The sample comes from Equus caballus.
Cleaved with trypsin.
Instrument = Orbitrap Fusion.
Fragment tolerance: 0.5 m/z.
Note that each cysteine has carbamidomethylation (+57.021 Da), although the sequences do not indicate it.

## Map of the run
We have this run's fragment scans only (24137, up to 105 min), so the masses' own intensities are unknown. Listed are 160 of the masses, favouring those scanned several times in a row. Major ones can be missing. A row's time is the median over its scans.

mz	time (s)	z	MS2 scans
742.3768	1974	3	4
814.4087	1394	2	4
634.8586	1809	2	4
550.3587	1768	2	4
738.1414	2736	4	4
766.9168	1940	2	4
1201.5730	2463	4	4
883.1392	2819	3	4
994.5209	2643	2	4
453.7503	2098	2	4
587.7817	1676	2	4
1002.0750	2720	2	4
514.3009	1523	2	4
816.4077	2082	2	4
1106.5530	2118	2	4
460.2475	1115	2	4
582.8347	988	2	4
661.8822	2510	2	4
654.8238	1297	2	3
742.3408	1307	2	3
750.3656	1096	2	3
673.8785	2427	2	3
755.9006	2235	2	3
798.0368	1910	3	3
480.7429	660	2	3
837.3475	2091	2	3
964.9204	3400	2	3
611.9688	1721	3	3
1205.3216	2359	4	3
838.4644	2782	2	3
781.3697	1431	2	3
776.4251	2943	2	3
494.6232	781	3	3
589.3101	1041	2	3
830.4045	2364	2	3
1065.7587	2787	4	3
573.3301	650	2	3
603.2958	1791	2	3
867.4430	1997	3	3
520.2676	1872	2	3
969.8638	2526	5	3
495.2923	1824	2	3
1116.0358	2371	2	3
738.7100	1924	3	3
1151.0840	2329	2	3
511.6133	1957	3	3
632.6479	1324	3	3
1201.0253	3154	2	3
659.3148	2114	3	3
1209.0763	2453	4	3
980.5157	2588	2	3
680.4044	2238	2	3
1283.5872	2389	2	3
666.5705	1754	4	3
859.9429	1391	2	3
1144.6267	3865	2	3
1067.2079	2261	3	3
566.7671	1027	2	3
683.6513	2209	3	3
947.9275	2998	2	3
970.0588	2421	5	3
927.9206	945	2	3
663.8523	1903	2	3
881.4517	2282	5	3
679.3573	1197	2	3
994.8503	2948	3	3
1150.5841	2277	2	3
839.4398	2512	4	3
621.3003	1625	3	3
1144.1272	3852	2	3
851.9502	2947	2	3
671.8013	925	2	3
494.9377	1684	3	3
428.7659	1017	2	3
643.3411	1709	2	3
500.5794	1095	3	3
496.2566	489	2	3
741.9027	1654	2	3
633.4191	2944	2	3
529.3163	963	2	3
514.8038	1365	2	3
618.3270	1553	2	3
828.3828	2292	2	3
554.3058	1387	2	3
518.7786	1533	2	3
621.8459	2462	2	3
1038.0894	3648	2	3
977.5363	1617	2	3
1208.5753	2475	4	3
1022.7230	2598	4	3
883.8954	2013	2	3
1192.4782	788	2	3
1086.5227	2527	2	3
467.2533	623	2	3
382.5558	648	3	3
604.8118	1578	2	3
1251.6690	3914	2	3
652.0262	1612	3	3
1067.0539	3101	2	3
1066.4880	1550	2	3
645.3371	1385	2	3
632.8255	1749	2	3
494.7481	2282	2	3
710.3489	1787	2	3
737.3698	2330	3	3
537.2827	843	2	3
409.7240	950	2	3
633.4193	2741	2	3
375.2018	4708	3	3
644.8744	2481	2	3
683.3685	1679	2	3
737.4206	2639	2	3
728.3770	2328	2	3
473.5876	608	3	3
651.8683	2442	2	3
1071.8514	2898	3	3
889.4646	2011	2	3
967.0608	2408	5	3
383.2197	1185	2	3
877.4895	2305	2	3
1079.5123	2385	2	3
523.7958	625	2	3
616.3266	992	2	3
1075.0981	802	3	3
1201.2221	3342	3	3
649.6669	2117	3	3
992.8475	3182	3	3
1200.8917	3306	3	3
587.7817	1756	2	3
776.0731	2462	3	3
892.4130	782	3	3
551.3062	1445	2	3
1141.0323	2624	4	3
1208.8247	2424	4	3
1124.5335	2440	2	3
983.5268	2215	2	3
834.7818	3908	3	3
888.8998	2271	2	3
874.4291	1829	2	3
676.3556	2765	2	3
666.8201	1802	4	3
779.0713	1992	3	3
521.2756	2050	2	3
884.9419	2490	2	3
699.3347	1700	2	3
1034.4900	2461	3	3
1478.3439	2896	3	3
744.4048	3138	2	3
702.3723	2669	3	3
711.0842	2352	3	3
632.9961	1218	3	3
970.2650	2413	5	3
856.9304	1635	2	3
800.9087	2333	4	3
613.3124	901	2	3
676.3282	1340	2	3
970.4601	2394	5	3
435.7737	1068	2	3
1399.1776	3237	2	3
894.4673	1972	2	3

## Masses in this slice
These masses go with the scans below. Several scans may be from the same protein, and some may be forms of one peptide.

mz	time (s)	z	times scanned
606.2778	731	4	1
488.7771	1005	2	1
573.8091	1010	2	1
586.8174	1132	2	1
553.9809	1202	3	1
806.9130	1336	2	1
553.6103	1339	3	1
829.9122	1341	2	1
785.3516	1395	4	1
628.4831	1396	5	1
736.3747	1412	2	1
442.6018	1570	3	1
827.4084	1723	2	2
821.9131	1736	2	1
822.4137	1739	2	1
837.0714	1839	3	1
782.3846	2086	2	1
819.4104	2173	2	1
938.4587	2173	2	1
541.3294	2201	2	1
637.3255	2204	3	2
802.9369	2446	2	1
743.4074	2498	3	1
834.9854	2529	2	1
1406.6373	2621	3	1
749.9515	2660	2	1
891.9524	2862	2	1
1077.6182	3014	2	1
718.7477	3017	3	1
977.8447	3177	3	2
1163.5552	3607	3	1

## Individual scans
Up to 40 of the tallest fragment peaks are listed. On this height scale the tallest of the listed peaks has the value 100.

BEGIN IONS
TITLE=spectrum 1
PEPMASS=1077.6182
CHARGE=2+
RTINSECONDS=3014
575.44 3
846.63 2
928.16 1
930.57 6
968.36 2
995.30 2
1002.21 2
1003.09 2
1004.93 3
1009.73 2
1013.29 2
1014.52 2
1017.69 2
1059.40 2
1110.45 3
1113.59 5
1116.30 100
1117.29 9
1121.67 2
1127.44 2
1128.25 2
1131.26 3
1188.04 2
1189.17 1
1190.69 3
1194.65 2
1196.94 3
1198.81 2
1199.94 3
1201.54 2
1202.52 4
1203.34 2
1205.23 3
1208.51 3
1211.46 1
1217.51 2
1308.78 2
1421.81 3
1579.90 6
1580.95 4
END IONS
Proposed peptides:
1. ALQELRQELNILSAPFLAK (very likely)
Peaks accounted for: 575.44 y(5)+; 846.63 y(8)+; 1308.78 b(11)+; 1421.81 b(12)+; 1579.90 b(14)+; 1580.95 b(14)+ 13C

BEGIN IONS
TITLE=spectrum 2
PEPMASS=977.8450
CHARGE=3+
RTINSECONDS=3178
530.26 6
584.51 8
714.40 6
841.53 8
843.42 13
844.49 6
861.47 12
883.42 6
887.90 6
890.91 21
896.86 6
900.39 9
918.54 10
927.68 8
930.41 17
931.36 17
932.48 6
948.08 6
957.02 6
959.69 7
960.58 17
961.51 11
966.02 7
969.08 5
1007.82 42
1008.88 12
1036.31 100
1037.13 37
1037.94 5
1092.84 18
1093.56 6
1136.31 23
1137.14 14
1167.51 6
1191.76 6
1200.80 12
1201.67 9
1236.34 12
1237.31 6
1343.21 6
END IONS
Proposed peptides:
1. VFTLAESLGGFESLAELPAIM(+15.99)THASVPK (very likely)
Peaks accounted for: 1167.51 y(11)+; 584.51 y(11)++; 1007.82 y(19)++; 1036.31 y(20)++; 1092.84 y(21)++; 1136.31 y(22)++; 1200.80 y(23)++; 1236.34 y(24)++; 1343.21 y(26)++; 861.47 b(8)+; 918.54 b(9)+; 931.36 b(18)++; 1191.76 y(23)-H2O++; 843.42 b(8)-H2O+; 900.39 b(9)-H2O+; 844.49 b(8)-H2O+ 13C

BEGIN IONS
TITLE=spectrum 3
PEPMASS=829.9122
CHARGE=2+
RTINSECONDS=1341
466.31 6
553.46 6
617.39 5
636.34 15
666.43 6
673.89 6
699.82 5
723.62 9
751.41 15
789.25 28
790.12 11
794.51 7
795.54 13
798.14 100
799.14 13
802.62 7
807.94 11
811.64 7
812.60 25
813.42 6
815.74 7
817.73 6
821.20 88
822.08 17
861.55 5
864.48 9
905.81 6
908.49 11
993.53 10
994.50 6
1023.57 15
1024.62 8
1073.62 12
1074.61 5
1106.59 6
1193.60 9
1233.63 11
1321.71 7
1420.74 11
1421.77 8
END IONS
Proposed peptides:
1. HTVQSLEIDLNSM(+15.99)R (near certain)
Peaks accounted for: 636.34 y(5)+; 751.41 y(6)+; 864.48 y(7)+; 993.53 y(8)+; 1106.59 y(9)+; 1193.60 y(10)+; 1321.71 y(11)+; 1420.74 y(12)+; 466.31 b(4)+; 553.46 b(5)+; 666.43 b(6)+; 795.54 b(7)+; 908.49 b(8)+; 1023.57 b(9)+; 1233.63 b(11)-NH3+; 821.20 precursor-H2O++; 994.50 y(8)+ 13C; 1024.62 b(9)+ 13C; 1421.77 y(12)+ 13C

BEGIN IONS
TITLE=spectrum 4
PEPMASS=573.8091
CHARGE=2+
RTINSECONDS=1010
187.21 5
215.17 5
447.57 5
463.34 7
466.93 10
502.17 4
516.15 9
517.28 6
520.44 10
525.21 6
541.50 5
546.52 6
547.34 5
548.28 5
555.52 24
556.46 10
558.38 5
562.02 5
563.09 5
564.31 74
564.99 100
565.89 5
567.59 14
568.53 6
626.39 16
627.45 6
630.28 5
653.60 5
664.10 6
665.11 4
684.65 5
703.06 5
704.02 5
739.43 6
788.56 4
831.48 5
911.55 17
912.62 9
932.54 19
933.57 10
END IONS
Proposed peptides:
1. TLTSNLNEVR (very likely)
Peaks accounted for: 831.48 y(7)+; 932.54 y(8)+; 466.93 y(8)++; 215.17 b(2)+; 187.21 a(2)+; 564.99 precursor-H2O++; 933.57 y(8)+ 13C

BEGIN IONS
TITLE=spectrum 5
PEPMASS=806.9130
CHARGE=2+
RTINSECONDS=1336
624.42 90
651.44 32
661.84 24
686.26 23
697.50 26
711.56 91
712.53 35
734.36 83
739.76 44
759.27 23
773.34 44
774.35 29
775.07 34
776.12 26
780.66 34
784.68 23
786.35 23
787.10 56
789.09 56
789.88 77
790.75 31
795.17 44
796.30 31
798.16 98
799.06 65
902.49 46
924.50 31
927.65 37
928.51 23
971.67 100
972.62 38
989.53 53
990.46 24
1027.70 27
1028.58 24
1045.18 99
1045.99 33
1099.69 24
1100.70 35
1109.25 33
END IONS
Proposed peptides:
1. LRNQAQSERYGYK (very likely)
Peaks accounted for: 686.26 y(5)+; 902.49 y(7)+; 711.56 b(6)+; 927.65 b(8)+; 798.16 precursor-H2O++; 712.53 b(6)+ 13C; 928.51 b(8)+ 13C

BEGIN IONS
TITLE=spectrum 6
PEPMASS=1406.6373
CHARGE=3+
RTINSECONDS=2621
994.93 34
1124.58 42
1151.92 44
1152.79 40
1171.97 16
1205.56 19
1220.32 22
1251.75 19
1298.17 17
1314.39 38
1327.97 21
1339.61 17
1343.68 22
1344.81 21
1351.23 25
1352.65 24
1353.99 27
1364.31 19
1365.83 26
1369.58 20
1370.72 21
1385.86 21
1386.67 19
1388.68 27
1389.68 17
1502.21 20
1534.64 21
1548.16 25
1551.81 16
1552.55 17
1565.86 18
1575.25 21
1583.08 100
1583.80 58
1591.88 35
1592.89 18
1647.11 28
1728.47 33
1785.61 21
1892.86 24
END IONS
Proposed peptides:
1. YSGDNIIYKPPGQSAPDM(+15.99)VYLGSM(+15.99)TNFDGTYNWIQDK (toss-up)
Peaks accounted for: 1124.58 y(9)+; 1892.86 y(16)+; 1314.39 y(22)++; 1534.64 y(27)++; 1583.08 y(28)++; 1647.11 y(29)++; 1728.47 y(30)++; 1352.65 y(36)+++; 1591.88 b(15)+; 1548.16 b(28)++; 1369.58 y(11)-NH3+; 1583.80 y(13)-H2O+; 1370.72 y(11)-NH3+ 13C; 1592.89 b(15)+ 13C

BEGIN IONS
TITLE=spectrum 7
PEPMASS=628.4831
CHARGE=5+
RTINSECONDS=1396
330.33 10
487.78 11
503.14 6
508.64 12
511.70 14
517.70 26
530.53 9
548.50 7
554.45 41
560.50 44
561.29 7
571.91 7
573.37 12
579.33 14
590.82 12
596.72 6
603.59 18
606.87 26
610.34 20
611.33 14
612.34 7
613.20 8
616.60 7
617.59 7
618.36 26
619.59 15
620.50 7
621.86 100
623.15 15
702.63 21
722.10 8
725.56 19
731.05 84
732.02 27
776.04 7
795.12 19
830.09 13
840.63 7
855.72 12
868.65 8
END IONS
Proposed peptides:
1. GDHGFHVHEFGDNTQGCTTAGAHFNPLSK (very likely)
Peaks accounted for: 571.91 y(11)++; 731.05 y(14)++; 487.78 y(14)+++; 795.12 y(15)++; 530.53 y(15)+++; 508.64 b(9)++; 725.56 b(13)++; 776.04 b(14)++; 517.70 b(14)+++; 560.50 b(15)+++; 868.65 b(16)++

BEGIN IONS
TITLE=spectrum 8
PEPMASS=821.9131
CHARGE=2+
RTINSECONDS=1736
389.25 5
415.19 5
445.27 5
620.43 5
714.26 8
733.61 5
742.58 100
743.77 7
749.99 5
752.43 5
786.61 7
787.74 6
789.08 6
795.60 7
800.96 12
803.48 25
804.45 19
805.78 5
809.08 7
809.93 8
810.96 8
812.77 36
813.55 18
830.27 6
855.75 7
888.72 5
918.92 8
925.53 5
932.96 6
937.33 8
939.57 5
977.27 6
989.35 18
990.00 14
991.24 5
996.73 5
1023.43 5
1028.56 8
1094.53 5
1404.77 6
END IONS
Against scan 3, the neutral mass is about 16.00 Da lighter. The peaks in common include that scan's b(7)+ and b(9)+. Shifted by that mass: scan 3's y(5)+ to 620.43, y(12)+ to 1404.77.
Proposed peptides:
1. HTVQSLEIDLNSMR (very likely)
Peaks accounted for: 620.43 y(5)+; 1404.77 y(12)+; 795.60 b(7)+; 1023.43 b(9)+; 812.77 precursor-H2O++

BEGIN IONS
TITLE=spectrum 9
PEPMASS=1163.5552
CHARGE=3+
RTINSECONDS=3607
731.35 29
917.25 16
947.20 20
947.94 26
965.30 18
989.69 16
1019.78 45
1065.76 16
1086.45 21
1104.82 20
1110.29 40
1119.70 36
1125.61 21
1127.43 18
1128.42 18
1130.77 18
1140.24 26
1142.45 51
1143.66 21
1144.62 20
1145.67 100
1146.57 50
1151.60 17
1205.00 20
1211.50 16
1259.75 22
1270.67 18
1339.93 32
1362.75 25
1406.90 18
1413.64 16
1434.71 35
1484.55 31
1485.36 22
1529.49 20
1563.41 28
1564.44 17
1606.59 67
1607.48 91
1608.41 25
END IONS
Proposed peptides: no peptide assigned

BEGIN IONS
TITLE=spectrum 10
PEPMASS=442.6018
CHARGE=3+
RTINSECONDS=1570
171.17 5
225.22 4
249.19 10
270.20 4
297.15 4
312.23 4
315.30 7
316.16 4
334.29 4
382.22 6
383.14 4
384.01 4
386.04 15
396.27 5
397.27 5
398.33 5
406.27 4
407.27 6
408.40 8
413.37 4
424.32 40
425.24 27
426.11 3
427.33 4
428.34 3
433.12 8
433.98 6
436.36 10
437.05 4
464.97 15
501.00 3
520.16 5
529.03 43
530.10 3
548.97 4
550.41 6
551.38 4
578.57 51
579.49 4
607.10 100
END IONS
Proposed peptides:
1. LGVQIREELLR (near certain)
Peaks accounted for: 408.40 y(6)++; 464.97 y(7)++; 529.03 y(8)++; 578.57 y(9)++; 386.04 y(9)+++; 607.10 y(10)++; 171.17 b(2)+

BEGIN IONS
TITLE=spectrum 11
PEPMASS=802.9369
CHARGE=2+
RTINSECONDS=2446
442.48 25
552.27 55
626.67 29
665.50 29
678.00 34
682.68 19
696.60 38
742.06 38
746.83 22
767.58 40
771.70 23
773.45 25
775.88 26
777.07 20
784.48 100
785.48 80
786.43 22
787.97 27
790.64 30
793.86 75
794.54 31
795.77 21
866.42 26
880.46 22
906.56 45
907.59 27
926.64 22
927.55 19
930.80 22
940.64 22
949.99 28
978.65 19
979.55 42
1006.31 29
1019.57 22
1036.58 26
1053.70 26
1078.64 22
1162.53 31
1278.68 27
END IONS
Proposed peptides:
1. VNLTGTIQLLETM(+15.99)R (very likely)
Peaks accounted for: 552.27 y(4)+; 665.50 y(5)+; 906.56 y(7)+; 1019.57 y(8)+; 1278.68 y(11)+; 696.60 y(12)++; 940.64 b(9)+; 1053.70 b(10)+; 1036.58 b(10)-NH3+; 793.86 precursor-H2O++; 907.59 y(7)+ 13C

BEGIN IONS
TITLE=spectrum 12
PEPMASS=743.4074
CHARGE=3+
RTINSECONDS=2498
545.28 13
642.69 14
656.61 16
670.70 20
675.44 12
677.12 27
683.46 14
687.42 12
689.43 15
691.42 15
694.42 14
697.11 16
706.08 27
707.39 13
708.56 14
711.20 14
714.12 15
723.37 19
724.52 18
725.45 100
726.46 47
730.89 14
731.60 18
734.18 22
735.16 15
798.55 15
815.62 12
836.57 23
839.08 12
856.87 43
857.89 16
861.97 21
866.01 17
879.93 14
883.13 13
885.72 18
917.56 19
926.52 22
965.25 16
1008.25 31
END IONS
Proposed peptides:
1. LSVGLEDKKDLLDDLDQALK (very likely)
Peaks accounted for: 687.42 y(6)+; 917.56 y(8)+; 815.62 y(14)++; 879.93 y(15)++; 965.25 y(17)++; 656.61 b(12)++; 885.72 b(16)++

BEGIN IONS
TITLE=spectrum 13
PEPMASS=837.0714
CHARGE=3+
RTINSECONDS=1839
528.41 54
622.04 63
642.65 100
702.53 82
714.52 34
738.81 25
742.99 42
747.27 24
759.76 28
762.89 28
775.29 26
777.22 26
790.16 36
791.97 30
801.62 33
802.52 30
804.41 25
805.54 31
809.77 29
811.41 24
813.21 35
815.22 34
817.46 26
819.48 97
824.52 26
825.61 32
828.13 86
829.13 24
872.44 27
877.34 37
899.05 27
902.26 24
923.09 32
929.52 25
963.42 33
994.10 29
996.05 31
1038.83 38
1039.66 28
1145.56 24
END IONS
Proposed peptides: no confident match

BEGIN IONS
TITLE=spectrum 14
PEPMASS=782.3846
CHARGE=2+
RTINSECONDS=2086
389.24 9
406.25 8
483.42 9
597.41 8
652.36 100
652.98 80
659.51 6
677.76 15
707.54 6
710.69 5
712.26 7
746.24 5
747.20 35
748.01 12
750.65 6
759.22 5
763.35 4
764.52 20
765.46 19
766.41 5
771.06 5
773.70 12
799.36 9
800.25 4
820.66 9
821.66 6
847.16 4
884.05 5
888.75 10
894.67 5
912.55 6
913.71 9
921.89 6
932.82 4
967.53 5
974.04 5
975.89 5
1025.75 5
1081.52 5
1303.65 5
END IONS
Proposed peptides:
1. FLPM(+15.99)FLSDNPNPR (near certain)
Peaks accounted for: 483.42 y(4)+; 597.41 y(5)+; 712.26 y(6)+; 799.36 y(7)+; 912.55 y(8)+; 1303.65 y(11)+; 652.36 b(5)+; 765.46 b(6)+; 967.53 b(8)+; 1081.52 b(9)+; 773.70 precursor-H2O++; 766.41 b(6)+ 13C; 800.25 y(7)+ 13C

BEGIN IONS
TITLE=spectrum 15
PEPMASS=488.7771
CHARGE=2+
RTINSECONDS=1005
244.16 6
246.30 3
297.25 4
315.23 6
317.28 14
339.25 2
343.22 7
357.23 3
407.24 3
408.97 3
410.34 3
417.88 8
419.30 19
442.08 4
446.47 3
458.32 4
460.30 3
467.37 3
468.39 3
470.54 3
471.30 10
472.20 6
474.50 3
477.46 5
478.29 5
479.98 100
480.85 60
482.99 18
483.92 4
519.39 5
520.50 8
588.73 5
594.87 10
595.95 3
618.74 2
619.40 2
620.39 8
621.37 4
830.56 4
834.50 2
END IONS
Proposed peptides:
1. AATITPFQK (likely)
Peaks accounted for: 519.39 y(4)+; 620.39 y(5)+; 834.50 y(7)+; 417.88 y(7)++; 244.16 b(3)+; 357.23 b(4)+; 458.32 b(5)+; 830.56 b(8)+; 339.25 b(4)-H2O+; 479.98 precursor-H2O++; 621.37 y(5)+ 13C

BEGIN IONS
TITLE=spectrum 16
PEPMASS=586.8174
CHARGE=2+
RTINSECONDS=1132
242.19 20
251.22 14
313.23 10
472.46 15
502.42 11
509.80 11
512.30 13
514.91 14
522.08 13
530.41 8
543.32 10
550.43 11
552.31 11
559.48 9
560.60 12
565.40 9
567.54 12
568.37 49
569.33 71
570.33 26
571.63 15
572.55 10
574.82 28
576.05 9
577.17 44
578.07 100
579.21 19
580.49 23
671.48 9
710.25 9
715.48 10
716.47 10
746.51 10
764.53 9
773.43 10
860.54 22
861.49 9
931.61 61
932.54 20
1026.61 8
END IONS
Proposed peptides:
1. LQASGDVLVDR (near certain)
Peaks accounted for: 502.42 y(4)+; 716.47 y(6)+; 773.43 y(7)+; 860.54 y(8)+; 931.61 y(9)+; 530.41 y(10)++; 242.19 b(2)+; 313.23 b(3)+; 671.48 b(7)+; 578.07 precursor-H2O++; 861.49 y(8)+ 13C; 932.54 y(9)+ 13C

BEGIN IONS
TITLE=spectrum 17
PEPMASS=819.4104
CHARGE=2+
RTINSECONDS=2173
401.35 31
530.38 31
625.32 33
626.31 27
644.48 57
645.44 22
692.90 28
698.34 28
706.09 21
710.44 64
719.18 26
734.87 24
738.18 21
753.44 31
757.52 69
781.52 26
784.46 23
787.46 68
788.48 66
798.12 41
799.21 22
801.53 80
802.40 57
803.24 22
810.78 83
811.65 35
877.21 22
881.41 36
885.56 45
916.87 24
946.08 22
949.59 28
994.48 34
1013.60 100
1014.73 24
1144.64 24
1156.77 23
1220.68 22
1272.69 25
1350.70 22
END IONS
Proposed peptides:
1. FAM(+15.99)QMQQLNEILR (near certain)
Peaks accounted for: 401.35 y(3)+; 530.38 y(4)+; 644.48 y(5)+; 757.52 y(6)+; 885.56 y(7)+; 1013.60 y(8)+; 1144.64 y(9)+; 1272.69 y(10)+; 710.44 y(11)++; 625.32 b(5)+; 753.44 b(6)+; 881.41 b(7)+; 994.48 b(8)+; 1350.70 b(11)+; 810.78 precursor-H2O++; 645.44 y(5)+ 13C; 1014.73 y(8)+ 13C

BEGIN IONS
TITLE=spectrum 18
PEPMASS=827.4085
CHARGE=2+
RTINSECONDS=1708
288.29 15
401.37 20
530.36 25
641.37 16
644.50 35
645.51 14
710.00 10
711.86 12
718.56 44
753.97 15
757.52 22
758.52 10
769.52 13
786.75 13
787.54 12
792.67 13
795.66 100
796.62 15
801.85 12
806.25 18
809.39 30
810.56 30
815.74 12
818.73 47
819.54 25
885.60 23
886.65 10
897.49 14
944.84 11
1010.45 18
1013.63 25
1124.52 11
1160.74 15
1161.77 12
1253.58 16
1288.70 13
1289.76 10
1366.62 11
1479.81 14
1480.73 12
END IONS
Against scan 17, this peptide measures about 16.00 Da heavier. Shared peaks include scan 17's y(3)+, y(4)+, y(5)+, y(6)+, y(7)+ and y(8)+. Shifted by that mass: that scan's b(5)+ to 641.37, b(6)+ to 769.52, b(7)+ to 897.49, b(8)+ to 1010.45, b(11)+ to 1366.62.
Proposed peptides:
1. FAM(+15.99)QM(+15.99)QQLNEILR (near certain)
Peaks accounted for: 288.29 y(2)+; 401.37 y(3)+; 530.36 y(4)+; 644.50 y(5)+; 757.52 y(6)+; 885.60 y(7)+; 1013.63 y(8)+; 1160.74 y(9)+; 1288.70 y(10)+; 718.56 y(11)++; 753.97 y(12)++; 641.37 b(5)+; 769.52 b(6)+; 897.49 b(7)+; 1010.45 b(8)+; 1124.52 b(9)+; 1253.58 b(10)+; 1366.62 b(11)+; 1479.81 b(12)+; 818.73 precursor-H2O++; 645.51 y(5)+ 13C; 758.52 y(6)+ 13C; 886.65 y(7)+ 13C; 1161.77 y(9)+ 13C; 1289.76 y(10)+ 13C; 1480.73 b(12)+ 13C

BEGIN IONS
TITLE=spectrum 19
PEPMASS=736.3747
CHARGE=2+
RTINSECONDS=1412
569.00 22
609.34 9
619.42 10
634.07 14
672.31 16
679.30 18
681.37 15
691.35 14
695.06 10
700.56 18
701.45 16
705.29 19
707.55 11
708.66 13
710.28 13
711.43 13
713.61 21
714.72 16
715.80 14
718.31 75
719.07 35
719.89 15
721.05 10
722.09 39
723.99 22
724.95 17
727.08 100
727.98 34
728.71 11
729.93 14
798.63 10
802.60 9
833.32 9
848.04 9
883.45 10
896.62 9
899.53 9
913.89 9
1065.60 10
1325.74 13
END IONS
Proposed peptides:
1. AYATSQQIYEAVK (near certain)
Peaks accounted for: 609.34 y(5)+; 722.09 y(6)+; 1065.60 y(9)+; 619.42 y(11)++; 1325.74 b(12)+; 705.29 y(6)-NH3+; 727.08 precursor-H2O++

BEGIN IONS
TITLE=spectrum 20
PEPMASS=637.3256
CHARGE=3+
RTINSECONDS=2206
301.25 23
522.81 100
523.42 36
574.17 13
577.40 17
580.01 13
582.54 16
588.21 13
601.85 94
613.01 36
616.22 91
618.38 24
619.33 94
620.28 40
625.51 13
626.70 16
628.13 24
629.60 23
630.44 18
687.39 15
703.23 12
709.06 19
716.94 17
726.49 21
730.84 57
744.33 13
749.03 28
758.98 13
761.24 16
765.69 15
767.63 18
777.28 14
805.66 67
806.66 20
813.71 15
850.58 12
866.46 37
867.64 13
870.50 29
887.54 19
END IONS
Proposed peptides:
1. HM(+15.99)YVFGDFRDVLIPGK (very likely)
Peaks accounted for: 301.25 y(3)+; 522.81 y(9)++; 813.71 y(14)++; 866.46 b(7)+; 749.03 b(12)++; 805.66 b(13)++; 867.64 b(7)+ 13C

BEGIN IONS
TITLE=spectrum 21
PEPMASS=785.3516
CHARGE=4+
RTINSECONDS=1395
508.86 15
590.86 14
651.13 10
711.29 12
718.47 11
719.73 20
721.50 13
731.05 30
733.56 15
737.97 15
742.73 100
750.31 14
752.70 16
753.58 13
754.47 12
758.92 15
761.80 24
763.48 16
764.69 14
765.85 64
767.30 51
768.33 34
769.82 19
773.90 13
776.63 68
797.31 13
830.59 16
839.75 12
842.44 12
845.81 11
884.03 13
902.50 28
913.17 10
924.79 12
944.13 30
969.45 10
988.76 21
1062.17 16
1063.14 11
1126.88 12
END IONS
Proposed peptides:
1. GDHGFHVHEFGDNTQGCTTAGAHFNPLSK (very likely)
Peaks accounted for: 842.44 y(7)+; 731.05 y(14)++; 845.81 y(16)++; 902.50 y(17)++; 988.76 y(19)++; 1062.17 y(20)++; 1126.88 y(21)++; 797.31 y(22)+++; 651.13 b(6)+; 750.31 b(7)+; 508.86 b(9)++; 839.75 b(15)++; 742.73 b(21)+++; 767.30 b(14)-H2O++ or b(14)-NH3++

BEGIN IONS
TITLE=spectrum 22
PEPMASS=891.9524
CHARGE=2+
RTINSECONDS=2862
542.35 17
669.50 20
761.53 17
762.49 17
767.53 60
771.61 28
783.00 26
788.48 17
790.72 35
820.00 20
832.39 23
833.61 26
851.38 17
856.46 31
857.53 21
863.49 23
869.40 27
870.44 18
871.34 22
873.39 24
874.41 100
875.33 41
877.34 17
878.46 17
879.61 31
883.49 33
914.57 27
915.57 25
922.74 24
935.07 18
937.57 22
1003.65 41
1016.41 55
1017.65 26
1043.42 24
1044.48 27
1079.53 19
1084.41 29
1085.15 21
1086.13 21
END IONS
Proposed peptides:
1. (+42.01)-AEVDLVAEFPQPAGAAR (very likely)
Peaks accounted for: 542.35 y(6)+; 767.53 y(8)+; 914.57 y(9)+; 1043.42 y(10)+; 669.50 b(6)+; 869.40 b(8)+; 1016.41 b(9)+; 851.38 b(8)-H2O+; 870.44 b(8)+ 13C

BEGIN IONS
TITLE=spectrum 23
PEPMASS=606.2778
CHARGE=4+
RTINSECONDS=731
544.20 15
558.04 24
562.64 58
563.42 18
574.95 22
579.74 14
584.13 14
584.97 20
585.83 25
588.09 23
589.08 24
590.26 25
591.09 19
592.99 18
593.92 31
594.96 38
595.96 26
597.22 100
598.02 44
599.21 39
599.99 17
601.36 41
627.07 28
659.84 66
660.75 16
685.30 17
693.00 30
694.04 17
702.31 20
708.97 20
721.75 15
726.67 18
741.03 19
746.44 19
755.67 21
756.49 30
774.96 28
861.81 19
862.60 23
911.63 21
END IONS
Proposed peptides:
1. HGHQGSSSFSGPQGEAGNVGPQGSR (very likely)
Peaks accounted for: 544.20 y(5)+; 601.36 y(6)+; 861.81 b(18)++; 911.63 b(19)++

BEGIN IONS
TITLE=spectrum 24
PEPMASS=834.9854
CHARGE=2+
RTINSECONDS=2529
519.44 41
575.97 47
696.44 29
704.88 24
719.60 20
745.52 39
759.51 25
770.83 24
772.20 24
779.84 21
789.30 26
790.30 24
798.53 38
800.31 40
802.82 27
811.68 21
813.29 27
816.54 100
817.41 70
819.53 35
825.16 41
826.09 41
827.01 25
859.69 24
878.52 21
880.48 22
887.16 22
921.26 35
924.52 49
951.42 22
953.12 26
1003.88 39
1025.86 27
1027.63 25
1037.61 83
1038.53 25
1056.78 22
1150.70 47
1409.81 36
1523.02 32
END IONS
Proposed peptides:
1. (+42.01)-ALLQANRDLISTAIK (very likely)
Peaks accounted for: 519.44 y(5)+; 745.52 y(7)+; 924.52 b(8)+; 1037.61 b(9)+; 1150.70 b(10)+; 575.97 b(10)++; 1409.81 b(13)+; 1523.02 b(14)+; 1038.53 b(9)+ 13C

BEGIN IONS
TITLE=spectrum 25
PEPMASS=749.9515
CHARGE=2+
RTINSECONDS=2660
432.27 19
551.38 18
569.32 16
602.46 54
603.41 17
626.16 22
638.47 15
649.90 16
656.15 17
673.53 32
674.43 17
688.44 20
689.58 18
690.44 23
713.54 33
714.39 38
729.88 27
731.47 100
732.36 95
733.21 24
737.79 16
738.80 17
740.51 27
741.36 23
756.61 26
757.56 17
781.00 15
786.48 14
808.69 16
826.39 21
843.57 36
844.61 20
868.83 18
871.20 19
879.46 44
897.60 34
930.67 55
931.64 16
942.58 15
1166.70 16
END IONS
Proposed peptides:
1. VGVITVSGLAGLVSAR (very likely)
Peaks accounted for: 432.27 y(4)+; 602.46 y(6)+; 673.53 y(7)+; 786.48 y(8)+; 843.57 y(9)+; 930.67 y(10)+; 569.32 b(6)+; 713.54 b(8)+; 897.60 b(10)+; 1166.70 b(13)+; 551.38 b(6)-H2O+; 638.47 b(7)-H2O+; 808.69 b(9)-H2O+; 603.41 y(6)+ 13C; 674.43 y(7)+ 13C; 844.61 y(9)+ 13C; 931.64 y(10)+ 13C

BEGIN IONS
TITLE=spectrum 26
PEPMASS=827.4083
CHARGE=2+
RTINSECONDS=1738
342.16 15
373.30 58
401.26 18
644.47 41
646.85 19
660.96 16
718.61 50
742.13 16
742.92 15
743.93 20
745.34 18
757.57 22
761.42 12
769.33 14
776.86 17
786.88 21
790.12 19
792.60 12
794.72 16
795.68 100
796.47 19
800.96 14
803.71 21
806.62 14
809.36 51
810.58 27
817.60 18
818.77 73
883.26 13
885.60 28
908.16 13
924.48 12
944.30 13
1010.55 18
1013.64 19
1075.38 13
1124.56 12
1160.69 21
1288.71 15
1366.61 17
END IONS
The same precursor as scan 18. Shared peaks include that scan's y(3)+, y(5)+, y(6)+, y(7)+, y(8)+, y(9)+, y(10)+ and y(11)++.
Proposed peptides:
1. FAM(+15.99)QM(+15.99)QQLNEILR (near certain)
Peaks accounted for: 401.26 y(3)+; 644.47 y(5)+; 757.57 y(6)+; 885.60 y(7)+; 1013.64 y(8)+; 1160.69 y(9)+; 1288.71 y(10)+; 718.61 y(11)++; 769.33 b(6)+; 1010.55 b(8)+; 1124.56 b(9)+; 1366.61 b(11)+; 818.77 precursor-H2O++

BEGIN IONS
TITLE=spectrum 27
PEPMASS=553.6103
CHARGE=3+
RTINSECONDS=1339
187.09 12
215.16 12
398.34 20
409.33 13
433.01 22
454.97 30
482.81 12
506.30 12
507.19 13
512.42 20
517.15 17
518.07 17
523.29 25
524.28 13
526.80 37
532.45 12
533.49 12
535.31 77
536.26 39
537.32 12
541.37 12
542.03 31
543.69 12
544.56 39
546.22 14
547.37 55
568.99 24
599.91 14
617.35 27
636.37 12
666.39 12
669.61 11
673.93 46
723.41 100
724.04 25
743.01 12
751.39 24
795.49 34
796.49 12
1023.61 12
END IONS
The same neutral mass as scan 3, in a different charge state and at about the same time. Shared peaks include scan 3's b(6)+, b(7)+, b(9)+, y(5)+ and y(6)+.
Proposed peptides:
1. HTVQSLEIDLNSM(+15.99)R (near certain)
Peaks accounted for: 409.33 y(3)+; 523.29 y(4)+; 636.37 y(5)+; 751.39 y(6)+; 433.01 y(7)++; 666.39 b(6)+; 795.49 b(7)+; 398.34 b(7)++; 454.97 b(8)++; 1023.61 b(9)+; 512.42 b(9)++; 568.99 b(10)++; 669.61 b(12)++; 743.01 b(13)++; 506.30 y(4)-NH3+; 535.31 b(5)-H2O+; 796.49 b(7)+ 13C

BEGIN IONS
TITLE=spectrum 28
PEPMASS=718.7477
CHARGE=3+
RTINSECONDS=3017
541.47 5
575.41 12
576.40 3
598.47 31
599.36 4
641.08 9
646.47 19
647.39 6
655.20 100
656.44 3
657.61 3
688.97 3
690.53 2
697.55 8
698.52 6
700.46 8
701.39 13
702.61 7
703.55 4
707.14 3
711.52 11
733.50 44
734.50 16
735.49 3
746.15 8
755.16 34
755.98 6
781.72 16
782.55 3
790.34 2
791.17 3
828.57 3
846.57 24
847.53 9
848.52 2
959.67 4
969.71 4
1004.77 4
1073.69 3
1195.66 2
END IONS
Proposed peptides:
1. ALQELRQELNILSAPFLAK (very likely)
Peaks accounted for: 575.41 y(5)+; 646.47 y(6)+; 733.50 y(7)+; 846.57 y(8)+; 959.67 y(9)+; 1073.69 y(10)+; 541.47 b(9)++; 1195.66 b(10)+; 598.47 b(10)++; 655.20 b(11)++; 755.16 b(13)++; 1004.77 b(18)++; 828.57 y(8)-H2O+; 746.15 b(13)-H2O++; 781.72 b(14)-H2O++; 711.52 b(6)+ or b(12)++; 576.40 y(5)+ 13C; 647.39 y(6)+ 13C; 734.50 y(7)+ 13C; 847.53 y(8)+ 13C

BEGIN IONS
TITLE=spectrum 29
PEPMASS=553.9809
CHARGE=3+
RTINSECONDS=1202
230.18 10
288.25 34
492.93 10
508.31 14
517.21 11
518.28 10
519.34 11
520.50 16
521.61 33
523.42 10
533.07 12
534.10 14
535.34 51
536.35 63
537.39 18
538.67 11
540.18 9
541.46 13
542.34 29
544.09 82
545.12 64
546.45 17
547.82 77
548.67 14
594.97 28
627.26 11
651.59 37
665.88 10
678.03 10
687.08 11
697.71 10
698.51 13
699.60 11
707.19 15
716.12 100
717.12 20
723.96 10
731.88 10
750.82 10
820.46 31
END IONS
Proposed peptides:
1. TKEIGTAEATLKELR (very likely)
Peaks accounted for: 288.25 y(2)+; 594.97 y(11)++; 651.59 y(12)++; 716.12 y(13)++; 520.50 y(14)+++; 230.18 b(2)+; 687.08 b(13)++; 492.93 b(10)-H2O++; 678.03 b(13)-H2O++

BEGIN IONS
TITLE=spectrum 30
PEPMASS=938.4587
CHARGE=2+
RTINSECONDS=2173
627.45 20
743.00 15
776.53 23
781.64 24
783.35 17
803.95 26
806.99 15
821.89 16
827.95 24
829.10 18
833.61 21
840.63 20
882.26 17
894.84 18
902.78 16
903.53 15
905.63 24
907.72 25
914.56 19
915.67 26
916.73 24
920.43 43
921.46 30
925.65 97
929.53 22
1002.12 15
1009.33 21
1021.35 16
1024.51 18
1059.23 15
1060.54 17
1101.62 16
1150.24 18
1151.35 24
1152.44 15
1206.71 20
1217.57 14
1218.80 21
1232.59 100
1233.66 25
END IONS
Proposed peptides: not identified

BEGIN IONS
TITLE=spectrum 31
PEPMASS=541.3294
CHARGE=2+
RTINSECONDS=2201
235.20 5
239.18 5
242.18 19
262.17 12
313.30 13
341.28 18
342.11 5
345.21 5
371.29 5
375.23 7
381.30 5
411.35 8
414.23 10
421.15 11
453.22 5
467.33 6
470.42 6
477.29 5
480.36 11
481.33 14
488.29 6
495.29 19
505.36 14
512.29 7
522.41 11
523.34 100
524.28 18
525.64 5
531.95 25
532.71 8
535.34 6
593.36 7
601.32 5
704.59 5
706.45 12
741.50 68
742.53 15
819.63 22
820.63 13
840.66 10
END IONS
Proposed peptides:
1. AAVVPLGIWR (very likely)
Peaks accounted for: 741.50 y(6)+; 371.29 y(6)++; 840.66 y(7)+; 470.42 y(8)++; 242.18 b(3)+; 341.28 b(4)+; 313.30 a(4)+; 523.34 a(6)+; 742.53 y(6)+ 13C

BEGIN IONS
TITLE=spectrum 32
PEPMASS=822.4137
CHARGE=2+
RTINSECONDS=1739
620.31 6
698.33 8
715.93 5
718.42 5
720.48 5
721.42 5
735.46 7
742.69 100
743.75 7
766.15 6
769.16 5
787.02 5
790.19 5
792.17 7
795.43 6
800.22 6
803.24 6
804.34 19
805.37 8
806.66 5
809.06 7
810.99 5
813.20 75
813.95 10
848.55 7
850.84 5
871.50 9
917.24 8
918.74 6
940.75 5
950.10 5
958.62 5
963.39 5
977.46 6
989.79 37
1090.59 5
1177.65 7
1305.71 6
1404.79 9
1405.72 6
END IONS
Proposed peptides:
1. HTVQSLEIDLNSMR picked at isotope +1 (near certain)
Peaks accounted for: 620.31 y(5)+; 735.46 y(6)+; 848.55 y(7)+; 977.46 y(8)+; 1090.59 y(9)+; 1177.65 y(10)+; 1305.71 y(11)+; 1404.79 y(12)+; 795.43 b(7)+; 718.42 y(6)-NH3+; 813.20 precursor-H2O++; 1405.72 y(12)+ 13C

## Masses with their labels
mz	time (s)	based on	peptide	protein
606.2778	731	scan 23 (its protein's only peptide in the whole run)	HGHQGSSSFSGPQGEAGNVGPQGSR	Uncharacterized protein (F6ZS44) (rests on one peptide)
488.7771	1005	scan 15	AATITPFQK (uncertain)	NNT, if the peptide is right
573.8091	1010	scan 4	TLTSNLNEVR	COLEC12
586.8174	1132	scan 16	LQASGDVLVDR	COLEC12
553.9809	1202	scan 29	TKEIGTAEATLKELR	KRT18 (or a close relative)
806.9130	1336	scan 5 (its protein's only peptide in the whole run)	LRNQAQSERYGYK	RNF122 (rests on one peptide)
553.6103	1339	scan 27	HTVQSLEIDLNSM(+15.99)R	KRT18 (or a close relative)
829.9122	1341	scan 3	HTVQSLEIDLNSM(+15.99)R	KRT18 (or a close relative)
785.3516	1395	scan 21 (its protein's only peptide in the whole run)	GDHGFHVHEFGDNTQGCTTAGAHFNPLSK	SOD1 (rests on one peptide)
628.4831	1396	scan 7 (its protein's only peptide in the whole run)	GDHGFHVHEFGDNTQGCTTAGAHFNPLSK	SOD1 (rests on one peptide)
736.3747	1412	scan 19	AYATSQQIYEAVK	APOOL
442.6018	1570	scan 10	LGVQIREELLR	NHERF1
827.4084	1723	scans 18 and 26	FAM(+15.99)QM(+15.99)QQLNEILR	KRT18 (or a close relative)
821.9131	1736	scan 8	HTVQSLEIDLNSMR	KRT18 (or a close relative)
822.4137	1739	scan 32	HTVQSLEIDLNSMR picked at isotope +1	KRT18 (or a close relative)
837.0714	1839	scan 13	unlabelled	-
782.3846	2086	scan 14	FLPM(+15.99)FLSDNPNPR	NPC1
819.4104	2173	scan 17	FAM(+15.99)QMQQLNEILR	KRT18 (or a close relative)
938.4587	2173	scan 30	unlabelled	-
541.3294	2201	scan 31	AAVVPLGIWR	EBP
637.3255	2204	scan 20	HM(+15.99)YVFGDFRDVLIPGK	ERP44
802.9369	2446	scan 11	VNLTGTIQLLETM(+15.99)R	GALE
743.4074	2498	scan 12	LSVGLEDKKDLLDDLDQALK	CTH
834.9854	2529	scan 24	(+42.01)-ALLQANRDLISTAIK	AHSP
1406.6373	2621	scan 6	YSGDNIIYKPPGQSAPDM(+15.99)VYLGSM(+15.99)TNFDGTYNWIQDK (uncertain)	ERP44, if the peptide is right
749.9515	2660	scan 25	VGVITVSGLAGLVSAR	APOOL
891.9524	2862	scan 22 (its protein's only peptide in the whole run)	(+42.01)-AEVDLVAEFPQPAGAAR	PPCS (rests on one peptide)
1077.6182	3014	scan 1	ALQELRQELNILSAPFLAK	AHSP
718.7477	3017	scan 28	ALQELRQELNILSAPFLAK	AHSP
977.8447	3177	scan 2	VFTLAESLGGFESLAELPAIM(+15.99)THASVPK	CTH
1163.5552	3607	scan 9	unlabelled	-

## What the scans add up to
- Scans 1, 24 and 28: 2 peptides of Alpha-hemoglobin-stabilizing protein (AHSP, F6RTV5). These scans cover residues 2-16 and 66-84 of its 102 residues.
- Scans 2 and 12: 2 peptides of Cystathionine gamma-lyase (CTH, A0A9L0R180). These scans cover residues 361-388 and 403-422 of its 432 residues.
- Scans 3, 8, 17, 18, 26, 27, 29 and 32: 3 peptides of Keratin 18 (KRT18, A0A9L0QY80). These scans cover residues 294-322 and 339-351 of its 438 residues.
- Scans 4 and 16: 2 peptides of Collectin-12 (COLEC12, A0A3Q2HGB8). These scans cover residues 192-202 and 412-421 of its 807 residues.
- Scans 19 and 25: 2 peptides of MICOS complex subunit (APOOL, F6Y0U3). These scans cover residues 115-130 and 168-180 of its 268 residues.